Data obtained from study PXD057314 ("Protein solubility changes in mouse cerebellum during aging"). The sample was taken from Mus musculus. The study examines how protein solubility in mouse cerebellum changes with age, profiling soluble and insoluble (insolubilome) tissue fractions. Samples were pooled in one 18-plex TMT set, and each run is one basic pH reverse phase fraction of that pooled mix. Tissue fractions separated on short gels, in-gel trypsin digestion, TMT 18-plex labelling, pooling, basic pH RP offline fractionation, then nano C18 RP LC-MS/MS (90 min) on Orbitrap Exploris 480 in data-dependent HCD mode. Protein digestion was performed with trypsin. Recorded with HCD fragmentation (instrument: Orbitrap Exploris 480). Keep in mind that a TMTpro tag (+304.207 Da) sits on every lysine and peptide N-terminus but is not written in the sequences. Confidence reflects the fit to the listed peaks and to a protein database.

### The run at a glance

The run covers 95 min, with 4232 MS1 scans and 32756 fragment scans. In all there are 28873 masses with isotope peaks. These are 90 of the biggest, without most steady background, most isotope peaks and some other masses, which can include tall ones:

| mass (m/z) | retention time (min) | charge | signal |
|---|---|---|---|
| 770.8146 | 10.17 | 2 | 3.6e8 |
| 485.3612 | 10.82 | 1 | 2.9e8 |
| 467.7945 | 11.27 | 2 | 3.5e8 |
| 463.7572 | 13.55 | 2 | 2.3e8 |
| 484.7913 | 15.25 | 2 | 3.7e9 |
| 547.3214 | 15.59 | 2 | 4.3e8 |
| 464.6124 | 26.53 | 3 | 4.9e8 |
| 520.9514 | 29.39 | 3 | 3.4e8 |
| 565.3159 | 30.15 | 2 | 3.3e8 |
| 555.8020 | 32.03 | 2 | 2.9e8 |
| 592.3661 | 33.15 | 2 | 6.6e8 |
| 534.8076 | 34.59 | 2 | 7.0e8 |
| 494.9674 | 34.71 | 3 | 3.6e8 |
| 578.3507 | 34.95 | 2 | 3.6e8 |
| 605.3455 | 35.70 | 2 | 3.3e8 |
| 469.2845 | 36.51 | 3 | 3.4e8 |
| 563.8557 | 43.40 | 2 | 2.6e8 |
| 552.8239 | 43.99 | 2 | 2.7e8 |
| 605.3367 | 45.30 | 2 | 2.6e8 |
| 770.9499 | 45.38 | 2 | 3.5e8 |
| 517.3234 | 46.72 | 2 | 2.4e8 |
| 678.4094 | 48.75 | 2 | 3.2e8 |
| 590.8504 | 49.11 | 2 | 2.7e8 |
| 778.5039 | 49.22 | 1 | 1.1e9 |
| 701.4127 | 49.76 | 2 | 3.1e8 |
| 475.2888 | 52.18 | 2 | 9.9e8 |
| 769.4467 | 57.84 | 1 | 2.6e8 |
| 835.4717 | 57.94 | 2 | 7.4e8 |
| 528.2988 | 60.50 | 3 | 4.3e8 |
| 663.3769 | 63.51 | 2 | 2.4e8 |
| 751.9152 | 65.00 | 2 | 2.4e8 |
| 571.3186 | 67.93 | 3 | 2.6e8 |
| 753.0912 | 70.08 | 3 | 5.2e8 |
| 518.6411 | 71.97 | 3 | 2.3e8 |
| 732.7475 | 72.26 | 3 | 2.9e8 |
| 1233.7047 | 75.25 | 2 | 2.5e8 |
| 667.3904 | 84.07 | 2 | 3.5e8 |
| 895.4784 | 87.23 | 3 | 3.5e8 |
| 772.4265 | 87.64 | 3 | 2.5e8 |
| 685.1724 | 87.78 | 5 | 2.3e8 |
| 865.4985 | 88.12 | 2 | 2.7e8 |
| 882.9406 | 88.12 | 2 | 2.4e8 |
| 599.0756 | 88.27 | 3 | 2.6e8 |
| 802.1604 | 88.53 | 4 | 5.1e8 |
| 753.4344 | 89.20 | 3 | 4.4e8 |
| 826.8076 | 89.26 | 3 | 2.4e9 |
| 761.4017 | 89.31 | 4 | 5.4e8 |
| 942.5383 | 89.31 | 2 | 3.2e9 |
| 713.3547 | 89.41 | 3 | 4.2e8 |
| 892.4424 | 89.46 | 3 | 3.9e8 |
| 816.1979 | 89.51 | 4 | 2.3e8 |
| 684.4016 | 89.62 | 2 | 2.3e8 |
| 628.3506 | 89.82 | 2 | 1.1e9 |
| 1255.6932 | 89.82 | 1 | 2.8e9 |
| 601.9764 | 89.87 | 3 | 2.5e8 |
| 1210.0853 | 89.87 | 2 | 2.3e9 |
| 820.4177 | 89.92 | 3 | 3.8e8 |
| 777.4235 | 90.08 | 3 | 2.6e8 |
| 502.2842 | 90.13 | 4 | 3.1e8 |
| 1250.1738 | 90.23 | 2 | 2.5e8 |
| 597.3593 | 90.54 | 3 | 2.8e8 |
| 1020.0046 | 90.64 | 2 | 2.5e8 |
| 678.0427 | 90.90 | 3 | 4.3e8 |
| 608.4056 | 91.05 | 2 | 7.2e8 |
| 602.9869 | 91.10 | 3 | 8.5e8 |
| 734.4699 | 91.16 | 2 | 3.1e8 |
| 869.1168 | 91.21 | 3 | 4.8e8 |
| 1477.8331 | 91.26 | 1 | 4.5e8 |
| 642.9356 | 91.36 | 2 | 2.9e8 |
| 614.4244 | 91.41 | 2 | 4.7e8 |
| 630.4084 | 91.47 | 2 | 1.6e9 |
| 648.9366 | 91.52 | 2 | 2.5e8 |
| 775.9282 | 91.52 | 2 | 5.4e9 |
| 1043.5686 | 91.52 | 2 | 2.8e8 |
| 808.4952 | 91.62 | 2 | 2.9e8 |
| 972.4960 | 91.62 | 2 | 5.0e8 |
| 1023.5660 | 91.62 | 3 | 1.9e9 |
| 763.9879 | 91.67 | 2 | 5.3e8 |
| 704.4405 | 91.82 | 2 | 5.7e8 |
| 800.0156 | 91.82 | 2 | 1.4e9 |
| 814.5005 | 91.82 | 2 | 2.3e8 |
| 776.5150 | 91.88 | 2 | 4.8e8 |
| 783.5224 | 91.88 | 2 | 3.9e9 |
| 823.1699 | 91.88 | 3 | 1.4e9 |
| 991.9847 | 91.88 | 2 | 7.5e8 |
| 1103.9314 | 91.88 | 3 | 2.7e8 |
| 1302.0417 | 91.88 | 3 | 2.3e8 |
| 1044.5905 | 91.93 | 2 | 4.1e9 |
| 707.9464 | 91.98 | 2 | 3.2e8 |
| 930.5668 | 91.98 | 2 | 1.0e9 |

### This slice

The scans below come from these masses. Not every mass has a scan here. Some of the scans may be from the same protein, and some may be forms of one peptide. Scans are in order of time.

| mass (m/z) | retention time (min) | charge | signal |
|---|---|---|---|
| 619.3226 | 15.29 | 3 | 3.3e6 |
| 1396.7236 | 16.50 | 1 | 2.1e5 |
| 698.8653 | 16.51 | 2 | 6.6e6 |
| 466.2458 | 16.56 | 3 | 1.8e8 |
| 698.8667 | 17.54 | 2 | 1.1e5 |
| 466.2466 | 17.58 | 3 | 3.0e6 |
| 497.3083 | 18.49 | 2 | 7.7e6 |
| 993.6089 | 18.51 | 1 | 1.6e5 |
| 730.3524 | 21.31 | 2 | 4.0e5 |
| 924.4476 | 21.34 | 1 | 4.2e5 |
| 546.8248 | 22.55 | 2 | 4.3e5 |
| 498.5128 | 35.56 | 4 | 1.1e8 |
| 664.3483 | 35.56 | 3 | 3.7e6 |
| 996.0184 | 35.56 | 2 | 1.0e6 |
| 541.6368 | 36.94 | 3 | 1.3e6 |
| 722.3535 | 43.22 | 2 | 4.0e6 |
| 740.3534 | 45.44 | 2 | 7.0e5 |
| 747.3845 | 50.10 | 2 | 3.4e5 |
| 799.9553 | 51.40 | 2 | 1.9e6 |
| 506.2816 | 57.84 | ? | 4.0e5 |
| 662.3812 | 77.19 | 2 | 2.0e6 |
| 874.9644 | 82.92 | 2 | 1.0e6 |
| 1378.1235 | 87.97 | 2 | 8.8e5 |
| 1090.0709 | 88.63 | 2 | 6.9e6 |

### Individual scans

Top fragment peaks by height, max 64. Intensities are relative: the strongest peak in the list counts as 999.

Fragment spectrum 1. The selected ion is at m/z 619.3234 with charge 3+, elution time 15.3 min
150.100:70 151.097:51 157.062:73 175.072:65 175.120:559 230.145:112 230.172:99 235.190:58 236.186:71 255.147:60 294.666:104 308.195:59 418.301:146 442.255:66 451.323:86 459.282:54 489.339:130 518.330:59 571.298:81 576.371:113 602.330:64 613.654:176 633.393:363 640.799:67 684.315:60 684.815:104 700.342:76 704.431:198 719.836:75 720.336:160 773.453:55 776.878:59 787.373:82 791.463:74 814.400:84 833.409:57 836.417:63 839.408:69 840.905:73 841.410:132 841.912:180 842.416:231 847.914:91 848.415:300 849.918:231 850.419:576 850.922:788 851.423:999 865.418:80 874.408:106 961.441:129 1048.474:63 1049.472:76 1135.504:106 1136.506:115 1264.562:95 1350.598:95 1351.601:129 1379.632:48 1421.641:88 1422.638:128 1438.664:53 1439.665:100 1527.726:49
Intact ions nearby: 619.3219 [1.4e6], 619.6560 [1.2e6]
Proposed peptides:
  LASGASSSSSEEQRR - almost certain, 99%
Peak annotations: 175.120: y1, 230.145: y3 2+, 294.666: y4 2+, 418.301: b1, 442.255: y3-NH3, 459.282: y3, 489.339: b2, 571.298: y4-NH3, 576.371: b3, 633.393: b4, 640.799: y12 2+, 684.315: y13 2+, 700.342: y5-NH3, 704.431: b5, 719.836: y14 2+, 773.453: b6-H2O, 787.373: y6-NH3, 791.463: b6, 874.408: y7-NH3, 961.441: y8-NH3, 1048.474: y9-NH3, 1049.472: y9-NH3 M+1, 1135.504: y10-NH3, 1136.506: y10-NH3 M+1, 1350.598: y13-NH3, 1351.601: y13-NH3 M+1, 1421.641: y14-NH3, 1422.638: y14-NH3 M+1, 1438.664: y14

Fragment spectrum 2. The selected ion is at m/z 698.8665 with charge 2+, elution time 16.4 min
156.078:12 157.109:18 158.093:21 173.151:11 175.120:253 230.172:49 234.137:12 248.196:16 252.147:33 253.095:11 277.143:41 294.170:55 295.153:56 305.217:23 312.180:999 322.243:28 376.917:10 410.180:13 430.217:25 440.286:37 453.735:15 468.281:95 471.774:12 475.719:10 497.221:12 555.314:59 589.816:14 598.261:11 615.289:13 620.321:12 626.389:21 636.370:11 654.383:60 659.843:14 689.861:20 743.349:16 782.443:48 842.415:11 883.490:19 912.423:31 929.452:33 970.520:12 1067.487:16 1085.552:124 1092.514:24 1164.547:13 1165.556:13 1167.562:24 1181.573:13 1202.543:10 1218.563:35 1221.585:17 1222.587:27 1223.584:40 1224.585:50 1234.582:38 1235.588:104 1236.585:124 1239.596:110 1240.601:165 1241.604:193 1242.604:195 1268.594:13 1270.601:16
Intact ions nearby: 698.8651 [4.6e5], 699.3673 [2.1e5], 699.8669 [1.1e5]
Proposed peptides:
  YSVQTSDHR - almost certain, 99%
Peak annotations: 157.109: y1-H2O, 158.093: y1-NH3, 175.120: y1, 253.095: int. DH, 294.170: y2-H2O, 295.153: y2-NH3, 305.217: cleaved tag, 312.180: y2, 410.180: y3-NH3, 440.286: a1, 468.281: b1, 555.314: b2, 598.261: y5-NH3, 615.289: y5, 626.389: a3, 636.370: b3-H2O, 654.383: b3, 689.861: precursor-H2O 2+, 743.349: y6, 782.443: b4, 842.415: y7, 883.490: b5, 912.423: y8-NH3, 929.452: y8, 970.520: b6, 1085.552: b7

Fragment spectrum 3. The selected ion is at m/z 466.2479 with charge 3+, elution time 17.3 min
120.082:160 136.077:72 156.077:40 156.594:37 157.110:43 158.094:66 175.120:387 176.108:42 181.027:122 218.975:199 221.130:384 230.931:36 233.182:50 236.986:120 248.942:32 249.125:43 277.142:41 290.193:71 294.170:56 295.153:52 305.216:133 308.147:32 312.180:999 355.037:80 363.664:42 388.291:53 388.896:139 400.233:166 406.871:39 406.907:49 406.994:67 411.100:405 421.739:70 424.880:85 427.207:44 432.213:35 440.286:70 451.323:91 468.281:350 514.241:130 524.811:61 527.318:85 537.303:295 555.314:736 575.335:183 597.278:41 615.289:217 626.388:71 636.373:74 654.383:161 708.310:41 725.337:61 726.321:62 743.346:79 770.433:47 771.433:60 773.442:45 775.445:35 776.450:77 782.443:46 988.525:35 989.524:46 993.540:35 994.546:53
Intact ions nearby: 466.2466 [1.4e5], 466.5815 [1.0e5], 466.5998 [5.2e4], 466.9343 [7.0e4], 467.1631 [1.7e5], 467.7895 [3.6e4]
The same neutral mass as scan 2, in a different charge state. Shared peaks include scan 2's b1, b2, b3, b4, y1, y2, y5 and y6.
Proposed peptides:
  YSVQTSDHR - almost certain, 99%
Peak annotations: 136.077: Imm-Y, 156.594: y2 2+, 157.110: y1-H2O, 158.094: y1-NH3, 175.120: y1, 294.170: y2-H2O, 295.153: y2-NH3, 305.216: cleaved tag, 308.147: y5 2+, 312.180: y2, 363.664: y6-NH3 2+, 427.207: y3, 440.286: a1, 468.281: b1, 514.241: y4, 527.318: a2, 537.303: b2-H2O, 555.314: b2, 597.278: y5-H2O, 615.289: y5, 626.388: a3, 636.373: b3-H2O, 654.383: b3, 725.337: y6-H2O, 726.321: y6-NH3, 743.346: y6, 782.443: b4

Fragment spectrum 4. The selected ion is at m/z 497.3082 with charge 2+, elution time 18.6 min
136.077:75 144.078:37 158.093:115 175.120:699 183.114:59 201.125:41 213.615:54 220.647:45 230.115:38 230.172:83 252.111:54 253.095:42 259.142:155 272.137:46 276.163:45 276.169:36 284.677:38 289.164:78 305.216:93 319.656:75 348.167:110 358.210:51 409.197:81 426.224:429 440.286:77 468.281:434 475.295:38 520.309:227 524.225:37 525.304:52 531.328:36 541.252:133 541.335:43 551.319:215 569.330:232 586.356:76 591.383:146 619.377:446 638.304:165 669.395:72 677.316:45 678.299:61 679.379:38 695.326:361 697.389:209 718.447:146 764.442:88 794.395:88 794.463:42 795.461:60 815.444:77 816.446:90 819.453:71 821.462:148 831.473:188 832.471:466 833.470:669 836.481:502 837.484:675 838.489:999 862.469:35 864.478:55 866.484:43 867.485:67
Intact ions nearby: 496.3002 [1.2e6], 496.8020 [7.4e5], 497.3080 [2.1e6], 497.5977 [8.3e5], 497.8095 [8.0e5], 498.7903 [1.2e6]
Proposed peptides:
  GTGVVTR - almost certain, 98%
Peak annotations: 158.093: y1-NH3, 175.120: y1, 259.142: y2-NH3, 276.169: y2, 305.216: cleaved tag, 358.210: y3-NH3, 520.309: b3, 531.328: y5, 591.383: a4, 619.377: b4, 718.447: b5
Likely interfering peptide: YTQVGPDHNR (3+), giving 289.164: y2, 426.224: y3, 541.252: y4, 569.330: b2, 638.304: y5, 695.326: y6, 697.389: b3, 794.395: y7

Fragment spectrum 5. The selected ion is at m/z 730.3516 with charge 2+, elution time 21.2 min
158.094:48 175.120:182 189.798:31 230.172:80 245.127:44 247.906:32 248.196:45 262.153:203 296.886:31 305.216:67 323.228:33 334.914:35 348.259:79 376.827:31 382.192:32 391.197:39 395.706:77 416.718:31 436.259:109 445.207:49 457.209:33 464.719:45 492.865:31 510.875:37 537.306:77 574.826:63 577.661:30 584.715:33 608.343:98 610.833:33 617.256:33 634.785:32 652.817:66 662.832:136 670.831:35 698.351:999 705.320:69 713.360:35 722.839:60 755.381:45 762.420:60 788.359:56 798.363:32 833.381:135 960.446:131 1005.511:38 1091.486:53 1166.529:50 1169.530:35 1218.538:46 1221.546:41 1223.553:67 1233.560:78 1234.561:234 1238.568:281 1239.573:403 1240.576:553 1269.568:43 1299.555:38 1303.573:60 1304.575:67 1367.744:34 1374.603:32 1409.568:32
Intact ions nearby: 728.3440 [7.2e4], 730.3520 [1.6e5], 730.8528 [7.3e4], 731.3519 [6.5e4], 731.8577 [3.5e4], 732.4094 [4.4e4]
Proposed peptides:
  MTAM(+15.99)ANEESR - almost certain, 99%
Peak annotations: 158.094: y1-NH3, 175.120: y1, 245.127: y2-NH3, 262.153: y2, 305.216: cleaved tag, 391.197: y3, 436.259: b1, 537.306: b2, 608.343: b3, 617.256: y5-NH3, 698.351: precursor-CH4SO 2+, 705.320: y6, 755.381: b4, 762.420: b5-CH4SO, 788.359: y7-CH4SO, 960.446: y9-CH4SO, 1005.511: b7-CH4SO

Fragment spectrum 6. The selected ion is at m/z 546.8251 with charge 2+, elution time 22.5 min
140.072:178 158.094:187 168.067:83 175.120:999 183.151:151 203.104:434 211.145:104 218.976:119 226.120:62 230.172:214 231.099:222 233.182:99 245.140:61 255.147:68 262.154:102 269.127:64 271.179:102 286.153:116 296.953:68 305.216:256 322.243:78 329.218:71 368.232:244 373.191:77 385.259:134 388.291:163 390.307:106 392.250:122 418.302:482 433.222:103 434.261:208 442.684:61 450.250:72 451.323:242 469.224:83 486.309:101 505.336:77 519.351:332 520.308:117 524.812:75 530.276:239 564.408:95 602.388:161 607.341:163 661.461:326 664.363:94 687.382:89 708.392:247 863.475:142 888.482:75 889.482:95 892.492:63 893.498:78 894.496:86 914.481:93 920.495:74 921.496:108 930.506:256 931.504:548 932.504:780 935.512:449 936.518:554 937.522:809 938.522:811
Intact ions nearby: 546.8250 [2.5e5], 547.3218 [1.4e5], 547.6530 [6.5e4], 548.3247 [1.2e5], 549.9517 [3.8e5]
Proposed peptides:
  TNSTPLR - more likely than not, 65%
Peak annotations: 158.094: y1-NH3, 175.120: y1, 271.179: y2-NH3, 305.216: cleaved tag, 368.232: y3-NH3, 385.259: y3, 486.309: y4, 520.308: b2, 607.341: b3, 687.382: y6, 708.392: b4

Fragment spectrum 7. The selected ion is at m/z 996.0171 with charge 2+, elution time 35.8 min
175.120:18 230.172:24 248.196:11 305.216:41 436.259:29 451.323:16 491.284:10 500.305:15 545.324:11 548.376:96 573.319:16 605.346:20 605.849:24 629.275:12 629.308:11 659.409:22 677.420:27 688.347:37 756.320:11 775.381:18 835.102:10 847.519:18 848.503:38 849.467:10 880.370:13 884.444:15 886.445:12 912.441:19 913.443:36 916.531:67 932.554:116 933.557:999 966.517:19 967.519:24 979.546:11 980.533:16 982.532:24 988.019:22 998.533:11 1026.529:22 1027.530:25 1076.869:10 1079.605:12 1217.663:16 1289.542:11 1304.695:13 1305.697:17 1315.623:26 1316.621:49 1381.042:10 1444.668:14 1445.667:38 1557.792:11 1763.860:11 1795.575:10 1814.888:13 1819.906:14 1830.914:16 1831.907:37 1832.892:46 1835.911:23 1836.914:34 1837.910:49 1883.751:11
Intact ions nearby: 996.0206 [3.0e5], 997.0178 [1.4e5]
Proposed peptides:
  MHDSHLSSDEPK - highly likely, 90%
Peak annotations: 305.216: cleaved tag, 436.259: b1, 451.323: y1, 545.324: a2, 548.376: y2, 573.319: b2, 659.409: y3-H2O, 677.420: y3, 688.347: b3, 775.381: b4, 884.444: a5, 912.441: b5, 966.517: y6, 1079.605: y7

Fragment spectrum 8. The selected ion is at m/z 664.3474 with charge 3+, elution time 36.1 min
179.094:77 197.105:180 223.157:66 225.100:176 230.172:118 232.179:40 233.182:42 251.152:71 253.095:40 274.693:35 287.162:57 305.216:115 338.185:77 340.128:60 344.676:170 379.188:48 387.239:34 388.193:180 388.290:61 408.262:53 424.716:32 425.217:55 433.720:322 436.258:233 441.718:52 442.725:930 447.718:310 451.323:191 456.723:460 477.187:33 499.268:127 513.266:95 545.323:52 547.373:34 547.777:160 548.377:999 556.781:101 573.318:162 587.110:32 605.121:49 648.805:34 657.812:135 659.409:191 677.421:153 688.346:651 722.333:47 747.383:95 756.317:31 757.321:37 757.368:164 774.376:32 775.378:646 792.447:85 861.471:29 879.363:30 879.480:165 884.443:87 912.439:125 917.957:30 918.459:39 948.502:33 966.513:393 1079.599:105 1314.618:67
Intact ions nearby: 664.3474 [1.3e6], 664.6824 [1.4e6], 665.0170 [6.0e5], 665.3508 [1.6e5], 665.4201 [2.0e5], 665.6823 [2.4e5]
The same neutral mass as scan 7, in a different charge state and at about the same time. Recurring here: that scan's b3, b4, b5, y1, y2, y3, y6 and y7.
Proposed peptides:
  MHDSHLSSDEPK - almost certain, 99%
Peak annotations: 197.105: int. SH-CO, 223.157: int. HL-CO, 225.100: int. SH, 251.152: int. HL, 253.095: int. HD, 274.693: y2 2+, 287.162: b2 2+, 305.216: cleaved tag, 338.185: int. SHL, 340.128: int. HDS, 344.676: b3 2+, 379.188: b4-H2O 2+, 388.193: b4 2+, 408.262: a1, 425.217: int. SHLS, 436.258: b1, 447.718: b5-H2O 2+, 451.323: y1, 456.723: b5 2+, 477.187: int. HDSH, 513.266: b6 2+, 545.323: a2, 547.777: b7-H2O 2+, 548.377: y2, 556.781: b7 2+, 573.318: b2, 648.805: b9-H2O 2+, 657.812: b9 2+, 659.409: y3-H2O, 677.421: y3, 688.346: b3, 722.333: b10 2+, 747.383: a4, 757.368: b4-H2O, 775.378: b4, 792.447: y4, 861.471: y5-H2O, 879.480: y5, 884.443: a5, 912.439: b5, 948.502: y6-H2O, 966.513: y6, 1079.599: y7, 1314.618: b9

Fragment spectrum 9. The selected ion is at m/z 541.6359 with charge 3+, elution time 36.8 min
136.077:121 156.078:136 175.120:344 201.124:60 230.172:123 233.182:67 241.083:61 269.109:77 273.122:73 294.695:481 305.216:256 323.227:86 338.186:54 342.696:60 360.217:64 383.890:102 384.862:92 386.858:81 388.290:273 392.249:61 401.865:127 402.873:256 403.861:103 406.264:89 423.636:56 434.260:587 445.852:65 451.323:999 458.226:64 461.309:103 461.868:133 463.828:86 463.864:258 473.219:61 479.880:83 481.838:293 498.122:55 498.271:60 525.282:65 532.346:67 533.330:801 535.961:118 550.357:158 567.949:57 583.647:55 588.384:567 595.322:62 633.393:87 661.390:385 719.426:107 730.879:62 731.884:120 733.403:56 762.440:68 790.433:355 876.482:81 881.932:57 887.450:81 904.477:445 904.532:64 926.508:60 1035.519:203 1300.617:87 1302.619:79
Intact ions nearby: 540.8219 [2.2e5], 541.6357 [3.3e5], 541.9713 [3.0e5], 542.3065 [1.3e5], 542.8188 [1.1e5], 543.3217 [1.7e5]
Proposed peptides:
  EVQENMHK - almost certain, 99%
Peak annotations: 269.109: int. MH, 294.695: y2 2+, 305.216: cleaved tag, 360.217: y3 2+, 406.264: a1, 434.260: b1, 451.323: y1, 533.330: b2, 535.961: precursor-NH3 3+, 588.384: y2, 595.322: y7 2+, 633.393: a3, 661.390: b3, 719.426: y3, 762.440: a4, 790.433: b4, 876.482: a5, 887.450: b5-NH3, 904.477: b5, 1035.519: b6

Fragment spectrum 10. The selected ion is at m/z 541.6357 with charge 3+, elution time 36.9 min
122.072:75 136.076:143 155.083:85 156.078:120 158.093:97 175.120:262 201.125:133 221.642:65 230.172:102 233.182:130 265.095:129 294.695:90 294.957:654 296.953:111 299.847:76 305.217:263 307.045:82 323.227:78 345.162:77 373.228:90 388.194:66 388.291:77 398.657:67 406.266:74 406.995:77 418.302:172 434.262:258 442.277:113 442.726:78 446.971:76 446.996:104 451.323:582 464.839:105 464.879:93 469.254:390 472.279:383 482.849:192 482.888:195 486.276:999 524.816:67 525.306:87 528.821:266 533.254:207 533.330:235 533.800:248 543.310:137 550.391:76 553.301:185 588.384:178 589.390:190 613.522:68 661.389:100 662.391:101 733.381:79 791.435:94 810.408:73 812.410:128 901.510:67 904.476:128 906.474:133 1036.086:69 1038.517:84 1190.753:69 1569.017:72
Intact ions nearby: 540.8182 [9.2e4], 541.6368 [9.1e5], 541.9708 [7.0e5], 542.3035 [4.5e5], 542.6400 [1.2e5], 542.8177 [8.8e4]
Same precursor as scan 9 and at about the same time. Recurring here: that scan's b1, b2, b3, b5, y1, y2 and y2 2+.
Proposed peptides:
  EVQENMHK - almost certain, 98%
Peak annotations: 294.695: y2 2+, 305.217: cleaved tag, 406.266: a1, 434.262: b1, 451.323: y1, 533.330: b2, 588.384: y2, 661.389: b3, 904.476: b5

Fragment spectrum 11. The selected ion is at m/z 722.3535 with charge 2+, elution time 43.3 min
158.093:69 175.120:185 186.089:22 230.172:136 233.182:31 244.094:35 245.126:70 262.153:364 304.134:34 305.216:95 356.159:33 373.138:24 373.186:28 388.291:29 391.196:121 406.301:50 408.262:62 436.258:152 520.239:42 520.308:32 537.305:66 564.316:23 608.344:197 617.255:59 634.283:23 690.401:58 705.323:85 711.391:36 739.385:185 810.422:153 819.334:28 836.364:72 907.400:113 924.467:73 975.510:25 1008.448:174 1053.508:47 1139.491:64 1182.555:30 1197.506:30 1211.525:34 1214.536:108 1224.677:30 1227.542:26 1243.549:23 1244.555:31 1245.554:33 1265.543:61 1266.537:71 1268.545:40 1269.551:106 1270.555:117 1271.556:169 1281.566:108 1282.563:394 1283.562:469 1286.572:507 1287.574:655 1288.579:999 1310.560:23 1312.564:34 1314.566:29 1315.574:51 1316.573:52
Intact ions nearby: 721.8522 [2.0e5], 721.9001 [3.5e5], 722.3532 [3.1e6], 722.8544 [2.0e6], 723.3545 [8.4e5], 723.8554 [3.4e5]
Compared with scan 5, this peptide measures about 16.00 Da lighter. The peaks in common include that scan's b1, b2, b3, y1, y2, y3 and y6. Shifted by that mass: that scan's b4 to 739.385.
Proposed peptides:
  MTAMANEESR - almost certain, 99%
Peak annotations: 158.093: y1-NH3, 175.120: y1, 245.126: y2-NH3, 262.153: y2, 304.134: int. TAM, 305.216: cleaved tag, 373.138: int. NEE, 373.186: y3-H2O, 391.196: y3, 408.262: a1, 436.258: b1, 520.239: y4, 537.305: b2, 608.344: b3, 617.255: y5-NH3, 634.283: y5, 705.323: y6, 711.391: a4, 739.385: b4, 810.422: b5, 819.334: y7-NH3, 836.364: y7, 907.400: y8, 924.467: b6, 1008.448: y9, 1053.508: b7, 1182.555: b8

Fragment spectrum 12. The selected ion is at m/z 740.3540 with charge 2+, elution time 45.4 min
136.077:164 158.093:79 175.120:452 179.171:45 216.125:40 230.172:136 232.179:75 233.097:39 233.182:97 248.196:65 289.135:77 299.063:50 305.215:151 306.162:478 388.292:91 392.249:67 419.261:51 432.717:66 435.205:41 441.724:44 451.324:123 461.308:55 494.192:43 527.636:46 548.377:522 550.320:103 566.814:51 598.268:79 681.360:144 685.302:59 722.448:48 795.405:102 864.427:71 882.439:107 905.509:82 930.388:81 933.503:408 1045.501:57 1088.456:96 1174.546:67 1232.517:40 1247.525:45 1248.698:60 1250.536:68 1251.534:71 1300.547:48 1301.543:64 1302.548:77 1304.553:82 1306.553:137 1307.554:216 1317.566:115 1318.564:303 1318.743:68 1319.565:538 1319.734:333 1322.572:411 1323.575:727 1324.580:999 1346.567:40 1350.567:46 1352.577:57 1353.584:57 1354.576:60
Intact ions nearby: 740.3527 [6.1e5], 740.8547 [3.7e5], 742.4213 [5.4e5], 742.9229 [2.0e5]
Proposed peptides:
  SGTMNSYEMR - almost certain, 99%
Peak annotations: 136.077: Imm-Y, 158.093: y1-NH3, 175.120: y1, 289.135: y2-NH3, 305.215: cleaved tag, 306.162: y2, 392.249: b1, 435.205: y3, 494.192: int. NSYE, 550.320: b3, 598.268: y4, 681.360: b4, 685.302: y5, 795.405: b5, 864.427: b6-H2O, 882.439: b6, 930.388: y7, 1045.501: b7, 1088.456: y9, 1174.546: b8

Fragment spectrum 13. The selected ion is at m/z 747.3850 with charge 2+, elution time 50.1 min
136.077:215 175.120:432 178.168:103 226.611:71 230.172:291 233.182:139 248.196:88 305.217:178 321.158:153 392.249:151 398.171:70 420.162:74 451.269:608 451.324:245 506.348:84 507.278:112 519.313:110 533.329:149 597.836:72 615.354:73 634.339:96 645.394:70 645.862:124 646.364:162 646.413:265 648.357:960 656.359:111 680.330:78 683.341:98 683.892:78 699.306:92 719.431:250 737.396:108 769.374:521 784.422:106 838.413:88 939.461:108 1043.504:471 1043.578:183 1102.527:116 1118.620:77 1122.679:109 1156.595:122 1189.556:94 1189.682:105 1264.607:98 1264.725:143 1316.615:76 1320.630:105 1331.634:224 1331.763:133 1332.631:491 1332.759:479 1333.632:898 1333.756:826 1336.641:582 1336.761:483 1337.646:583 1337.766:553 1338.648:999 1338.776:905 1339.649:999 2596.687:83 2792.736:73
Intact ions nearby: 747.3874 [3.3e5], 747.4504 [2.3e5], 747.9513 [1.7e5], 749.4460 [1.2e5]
Proposed peptides:
  SYTQSGDLYR - almost certain, 99%
Peak annotations: 136.077: Imm-Y, 175.120: y1, 305.217: cleaved tag, 321.158: y2-NH3, 392.249: b1, 451.269: y3, 656.359: b3, 784.422: b4, 838.413: y7, 939.461: y8, 1043.504: b7, 1102.527: y9, 1156.595: b8

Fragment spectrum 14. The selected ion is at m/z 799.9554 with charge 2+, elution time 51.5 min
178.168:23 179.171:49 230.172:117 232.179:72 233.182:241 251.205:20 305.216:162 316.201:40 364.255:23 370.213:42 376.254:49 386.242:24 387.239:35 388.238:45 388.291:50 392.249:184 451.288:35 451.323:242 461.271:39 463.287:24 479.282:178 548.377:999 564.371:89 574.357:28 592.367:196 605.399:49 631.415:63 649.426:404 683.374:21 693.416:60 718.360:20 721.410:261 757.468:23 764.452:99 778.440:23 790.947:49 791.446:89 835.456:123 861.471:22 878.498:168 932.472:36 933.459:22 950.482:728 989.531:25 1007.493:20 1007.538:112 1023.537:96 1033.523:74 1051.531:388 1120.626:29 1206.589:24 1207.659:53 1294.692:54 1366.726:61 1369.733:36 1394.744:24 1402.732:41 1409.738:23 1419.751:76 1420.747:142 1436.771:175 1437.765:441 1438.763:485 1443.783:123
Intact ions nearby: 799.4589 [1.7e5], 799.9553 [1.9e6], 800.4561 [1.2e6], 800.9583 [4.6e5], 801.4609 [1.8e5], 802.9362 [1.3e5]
Proposed peptides:
  SSLENDTPK - almost certain, 99%
Peak annotations: 305.216: cleaved tag, 364.255: a1, 392.249: b1, 451.288: a2, 451.323: y1, 461.271: b2-H2O, 479.282: b2, 548.377: y2, 564.371: a3, 574.357: b3-H2O, 592.367: b3, 631.415: y3-H2O, 649.426: y3, 693.416: a4, 721.410: b4, 764.452: y4, 790.947: precursor-H2O 2+, 791.446: precursor-NH3 2+, 835.456: b5, 861.471: y5-NH3, 878.498: y5, 932.472: b6-H2O, 933.459: b6-NH3, 950.482: b6, 989.531: y6-H2O, 1007.538: y6, 1023.537: a7, 1033.523: b7-H2O, 1051.531: b7, 1120.626: y7, 1207.659: y8

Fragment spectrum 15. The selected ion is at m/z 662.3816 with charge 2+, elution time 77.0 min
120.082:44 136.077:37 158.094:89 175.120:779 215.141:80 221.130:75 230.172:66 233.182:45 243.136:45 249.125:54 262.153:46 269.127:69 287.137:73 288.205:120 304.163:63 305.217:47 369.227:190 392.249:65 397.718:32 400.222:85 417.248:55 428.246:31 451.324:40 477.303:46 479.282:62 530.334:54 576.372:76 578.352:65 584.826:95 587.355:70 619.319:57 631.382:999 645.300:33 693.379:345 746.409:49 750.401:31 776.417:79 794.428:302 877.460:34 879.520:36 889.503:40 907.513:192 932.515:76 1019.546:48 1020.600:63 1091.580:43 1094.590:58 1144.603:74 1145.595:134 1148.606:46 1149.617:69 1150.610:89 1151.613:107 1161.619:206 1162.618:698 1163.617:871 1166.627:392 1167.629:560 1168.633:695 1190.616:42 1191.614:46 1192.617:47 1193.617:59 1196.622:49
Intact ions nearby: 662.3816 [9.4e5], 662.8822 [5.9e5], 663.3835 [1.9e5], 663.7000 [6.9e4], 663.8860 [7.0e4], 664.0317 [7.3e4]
Proposed peptides:
  SSVDTLLER - almost certain, 99%
Peak annotations: 158.094: y1-NH3, 175.120: y1, 287.137: y2-NH3, 304.163: y2, 305.217: cleaved tag, 392.249: b1, 400.222: y3-NH3, 417.248: y3, 479.282: b2, 530.334: y4, 578.352: b3, 631.382: y5, 693.379: b4, 746.409: y6, 776.417: b5-H2O, 794.428: b5, 879.520: a6, 889.503: b6-H2O, 907.513: b6, 932.515: y8, 1020.600: b7

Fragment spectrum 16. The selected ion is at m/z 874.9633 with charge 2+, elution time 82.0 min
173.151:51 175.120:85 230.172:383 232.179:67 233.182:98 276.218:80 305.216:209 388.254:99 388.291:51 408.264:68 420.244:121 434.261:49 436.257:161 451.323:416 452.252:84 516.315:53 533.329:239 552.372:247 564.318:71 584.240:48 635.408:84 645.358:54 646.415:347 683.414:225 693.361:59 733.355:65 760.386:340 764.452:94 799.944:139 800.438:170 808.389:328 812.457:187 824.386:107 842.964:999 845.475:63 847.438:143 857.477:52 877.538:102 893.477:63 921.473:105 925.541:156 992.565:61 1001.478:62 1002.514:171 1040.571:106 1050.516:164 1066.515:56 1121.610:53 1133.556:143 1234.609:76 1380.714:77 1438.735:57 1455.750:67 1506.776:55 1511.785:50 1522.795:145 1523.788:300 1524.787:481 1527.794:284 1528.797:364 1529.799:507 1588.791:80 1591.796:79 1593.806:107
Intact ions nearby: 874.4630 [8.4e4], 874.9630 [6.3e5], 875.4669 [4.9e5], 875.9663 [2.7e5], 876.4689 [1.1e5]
Proposed peptides:
  M(+15.99)QEDIEMTK - highly likely, 90%
  MQEDIEM(+15.99)TK - less likely, 5%
The site of the modification is ambiguous.
Peak annotations under the best match: 305.216: cleaved tag, 451.323: y1, 452.252: b1, 516.315: b2-CH4SO, 552.372: y2, 645.358: b3-CH4SO, 683.414: y3, 760.386: b4-CH4SO, 812.457: y4, 824.386: b4, 842.964: precursor-CH4SO 2+, 925.541: y5, 1002.514: b6-CH4SO, 1040.571: y6, 1066.515: b6, 1133.556: b7-CH4SO, 1234.609: b8-CH4SO

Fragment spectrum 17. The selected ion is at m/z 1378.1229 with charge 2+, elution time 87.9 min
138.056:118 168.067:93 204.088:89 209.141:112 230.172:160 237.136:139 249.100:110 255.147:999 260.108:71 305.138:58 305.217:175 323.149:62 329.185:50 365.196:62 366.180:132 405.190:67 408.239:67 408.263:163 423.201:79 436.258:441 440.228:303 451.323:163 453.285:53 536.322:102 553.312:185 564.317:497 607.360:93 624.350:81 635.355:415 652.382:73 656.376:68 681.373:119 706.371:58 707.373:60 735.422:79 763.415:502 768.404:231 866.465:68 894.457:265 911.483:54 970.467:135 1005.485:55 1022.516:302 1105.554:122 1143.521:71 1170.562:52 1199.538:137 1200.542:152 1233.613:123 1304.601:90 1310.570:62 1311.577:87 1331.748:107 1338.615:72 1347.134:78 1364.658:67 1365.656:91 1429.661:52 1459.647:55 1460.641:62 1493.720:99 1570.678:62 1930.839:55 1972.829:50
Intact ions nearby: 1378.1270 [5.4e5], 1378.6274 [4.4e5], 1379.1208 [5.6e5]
Proposed peptides:
  MQAQMQM(+15.99)QMQGGDSDSGALGQHV - more likely than not, 70%
  MQAQMQMQM(+15.99)QGGDSDSGALGQHV - less likely, 25%
The site of the modification is ambiguous.
Peak annotations under the best match: 237.136: y2-H2O, 255.147: y2, 260.108: int. QM, 305.217: cleaved tag, 323.149: int. GQH, 329.185: int. SGAL, 365.196: y3-H2O, 366.180: y3-NH3, 408.263: a1, 423.201: y4-NH3, 436.258: b1, 440.228: y4, 536.322: a2, 553.312: y5, 564.317: b2, 607.360: a3, 624.350: y6, 635.355: b3, 681.373: y7, 735.422: a4, 763.415: b4, 768.404: y8, 866.465: a5, 894.457: b5, 970.467: y10, 1005.485: b6-NH3, 1022.516: b6, 1105.554: b7-CH4SO, 1199.538: y13, 1200.542: y13 M+1, 1233.613: b8-CH4SO, 1310.570: y14-NH3, 1311.577: y14-NH3 M+1, 1364.658: b9-CH4SO, 1365.656: b9-CH4SO M+1

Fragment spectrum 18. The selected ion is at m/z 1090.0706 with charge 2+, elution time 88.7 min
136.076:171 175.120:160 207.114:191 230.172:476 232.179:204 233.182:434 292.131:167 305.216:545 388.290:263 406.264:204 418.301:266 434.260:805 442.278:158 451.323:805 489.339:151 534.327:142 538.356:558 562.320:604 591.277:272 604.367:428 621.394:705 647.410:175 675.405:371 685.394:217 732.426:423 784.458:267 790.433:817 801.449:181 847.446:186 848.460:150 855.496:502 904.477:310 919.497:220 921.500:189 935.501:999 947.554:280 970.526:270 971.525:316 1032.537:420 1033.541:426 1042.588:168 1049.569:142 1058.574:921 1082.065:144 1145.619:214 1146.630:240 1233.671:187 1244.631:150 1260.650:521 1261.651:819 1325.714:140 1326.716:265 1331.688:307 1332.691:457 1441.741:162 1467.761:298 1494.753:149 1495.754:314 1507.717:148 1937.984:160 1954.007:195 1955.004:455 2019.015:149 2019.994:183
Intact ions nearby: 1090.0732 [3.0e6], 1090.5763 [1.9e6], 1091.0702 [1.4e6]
Proposed peptides:
  EQLDNQLDAYM(+15.99)SK - almost certain, 99%
Peak annotations: 136.076: Imm-Y, 305.216: cleaved tag, 406.264: a1, 434.260: b1, 451.323: y1, 534.327: a2, 538.356: y2, 562.320: b2, 621.394: y3-CH4SO, 647.410: a3, 675.405: b3, 685.394: y3, 784.458: y4-CH4SO, 790.433: b4, 848.460: y4, 855.496: y5-CH4SO, 904.477: b5, 919.497: y5, 970.526: y6-CH4SO, 971.525: y6-CH4SO M+1, 1032.537: b6, 1033.541: b6 M+1, 1145.619: b7, 1146.630: b7 M+1, 1260.650: b8, 1325.714: y9-CH4SO, 1331.688: b9, 1332.691: b9 M+1, 1494.753: b10

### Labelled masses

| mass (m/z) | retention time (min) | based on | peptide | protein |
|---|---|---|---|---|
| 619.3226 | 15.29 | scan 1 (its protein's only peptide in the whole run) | LASGASSSSSEEQRR | Ttbk1 (rests on one peptide) |
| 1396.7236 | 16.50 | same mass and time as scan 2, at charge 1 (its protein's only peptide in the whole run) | YSVQTSDHR | Fscn1 (rests on one peptide) |
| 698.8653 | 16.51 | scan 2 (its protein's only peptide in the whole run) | YSVQTSDHR | Fscn1 (rests on one peptide) |
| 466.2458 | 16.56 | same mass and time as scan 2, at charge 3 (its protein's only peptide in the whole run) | YSVQTSDHR | Fscn1 (rests on one peptide) |
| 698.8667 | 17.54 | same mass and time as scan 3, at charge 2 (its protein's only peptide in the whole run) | YSVQTSDHR | Fscn1 (rests on one peptide) |
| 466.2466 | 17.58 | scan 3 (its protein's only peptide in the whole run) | YSVQTSDHR | Fscn1 (rests on one peptide) |
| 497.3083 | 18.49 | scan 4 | GTGVVTR | Dnm1l |
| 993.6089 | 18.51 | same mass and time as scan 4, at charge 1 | GTGVVTR | Dnm1l |
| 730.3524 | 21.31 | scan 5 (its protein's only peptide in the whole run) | MTAM(+15.99)ANEESR | Ccdc93 (rests on one peptide) |
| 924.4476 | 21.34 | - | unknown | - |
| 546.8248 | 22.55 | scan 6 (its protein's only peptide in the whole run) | TNSTPLR (uncertain) | Fem1b (or a close relative), if the peptide is right (rests on one peptide) |
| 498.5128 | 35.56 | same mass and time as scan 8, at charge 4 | MHDSHLSSDEPK | Slc1a2 |
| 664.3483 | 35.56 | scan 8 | MHDSHLSSDEPK | Slc1a2 |
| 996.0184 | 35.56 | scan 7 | MHDSHLSSDEPK | Slc1a2 |
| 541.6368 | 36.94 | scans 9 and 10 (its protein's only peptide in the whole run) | EVQENMHK | Xpc (rests on one peptide) |
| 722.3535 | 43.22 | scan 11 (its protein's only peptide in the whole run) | MTAMANEESR | Ccdc93 (rests on one peptide) |
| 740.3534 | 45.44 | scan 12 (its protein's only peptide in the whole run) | SGTMNSYEMR | Capn2 (rests on one peptide) |
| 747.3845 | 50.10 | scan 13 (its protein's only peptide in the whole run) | SYTQSGDLYR | Zbtb3 (rests on one peptide) |
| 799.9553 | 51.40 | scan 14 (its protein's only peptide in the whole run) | SSLENDTPK | Rftn1 (rests on one peptide) |
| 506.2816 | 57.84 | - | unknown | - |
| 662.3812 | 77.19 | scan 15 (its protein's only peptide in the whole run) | SSVDTLLER | Hexd (rests on one peptide) |
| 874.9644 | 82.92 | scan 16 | M(+15.99)QEDIEMTK (site uncertain) | Slc1a2 |
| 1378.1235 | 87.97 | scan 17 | MQAQMQM(+15.99)QMQGGDSDSGALGQHV (site uncertain) | Septin2 |
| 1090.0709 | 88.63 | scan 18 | EQLDNQLDAYM(+15.99)SK | Chtop |

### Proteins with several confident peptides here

- Scans 7, 8 and 16: 2 peptides of Excitatory amino acid transporter 2 (Slc1a2, P43006). These scans cover residues 18-29 and 509-517 of its 572 residues.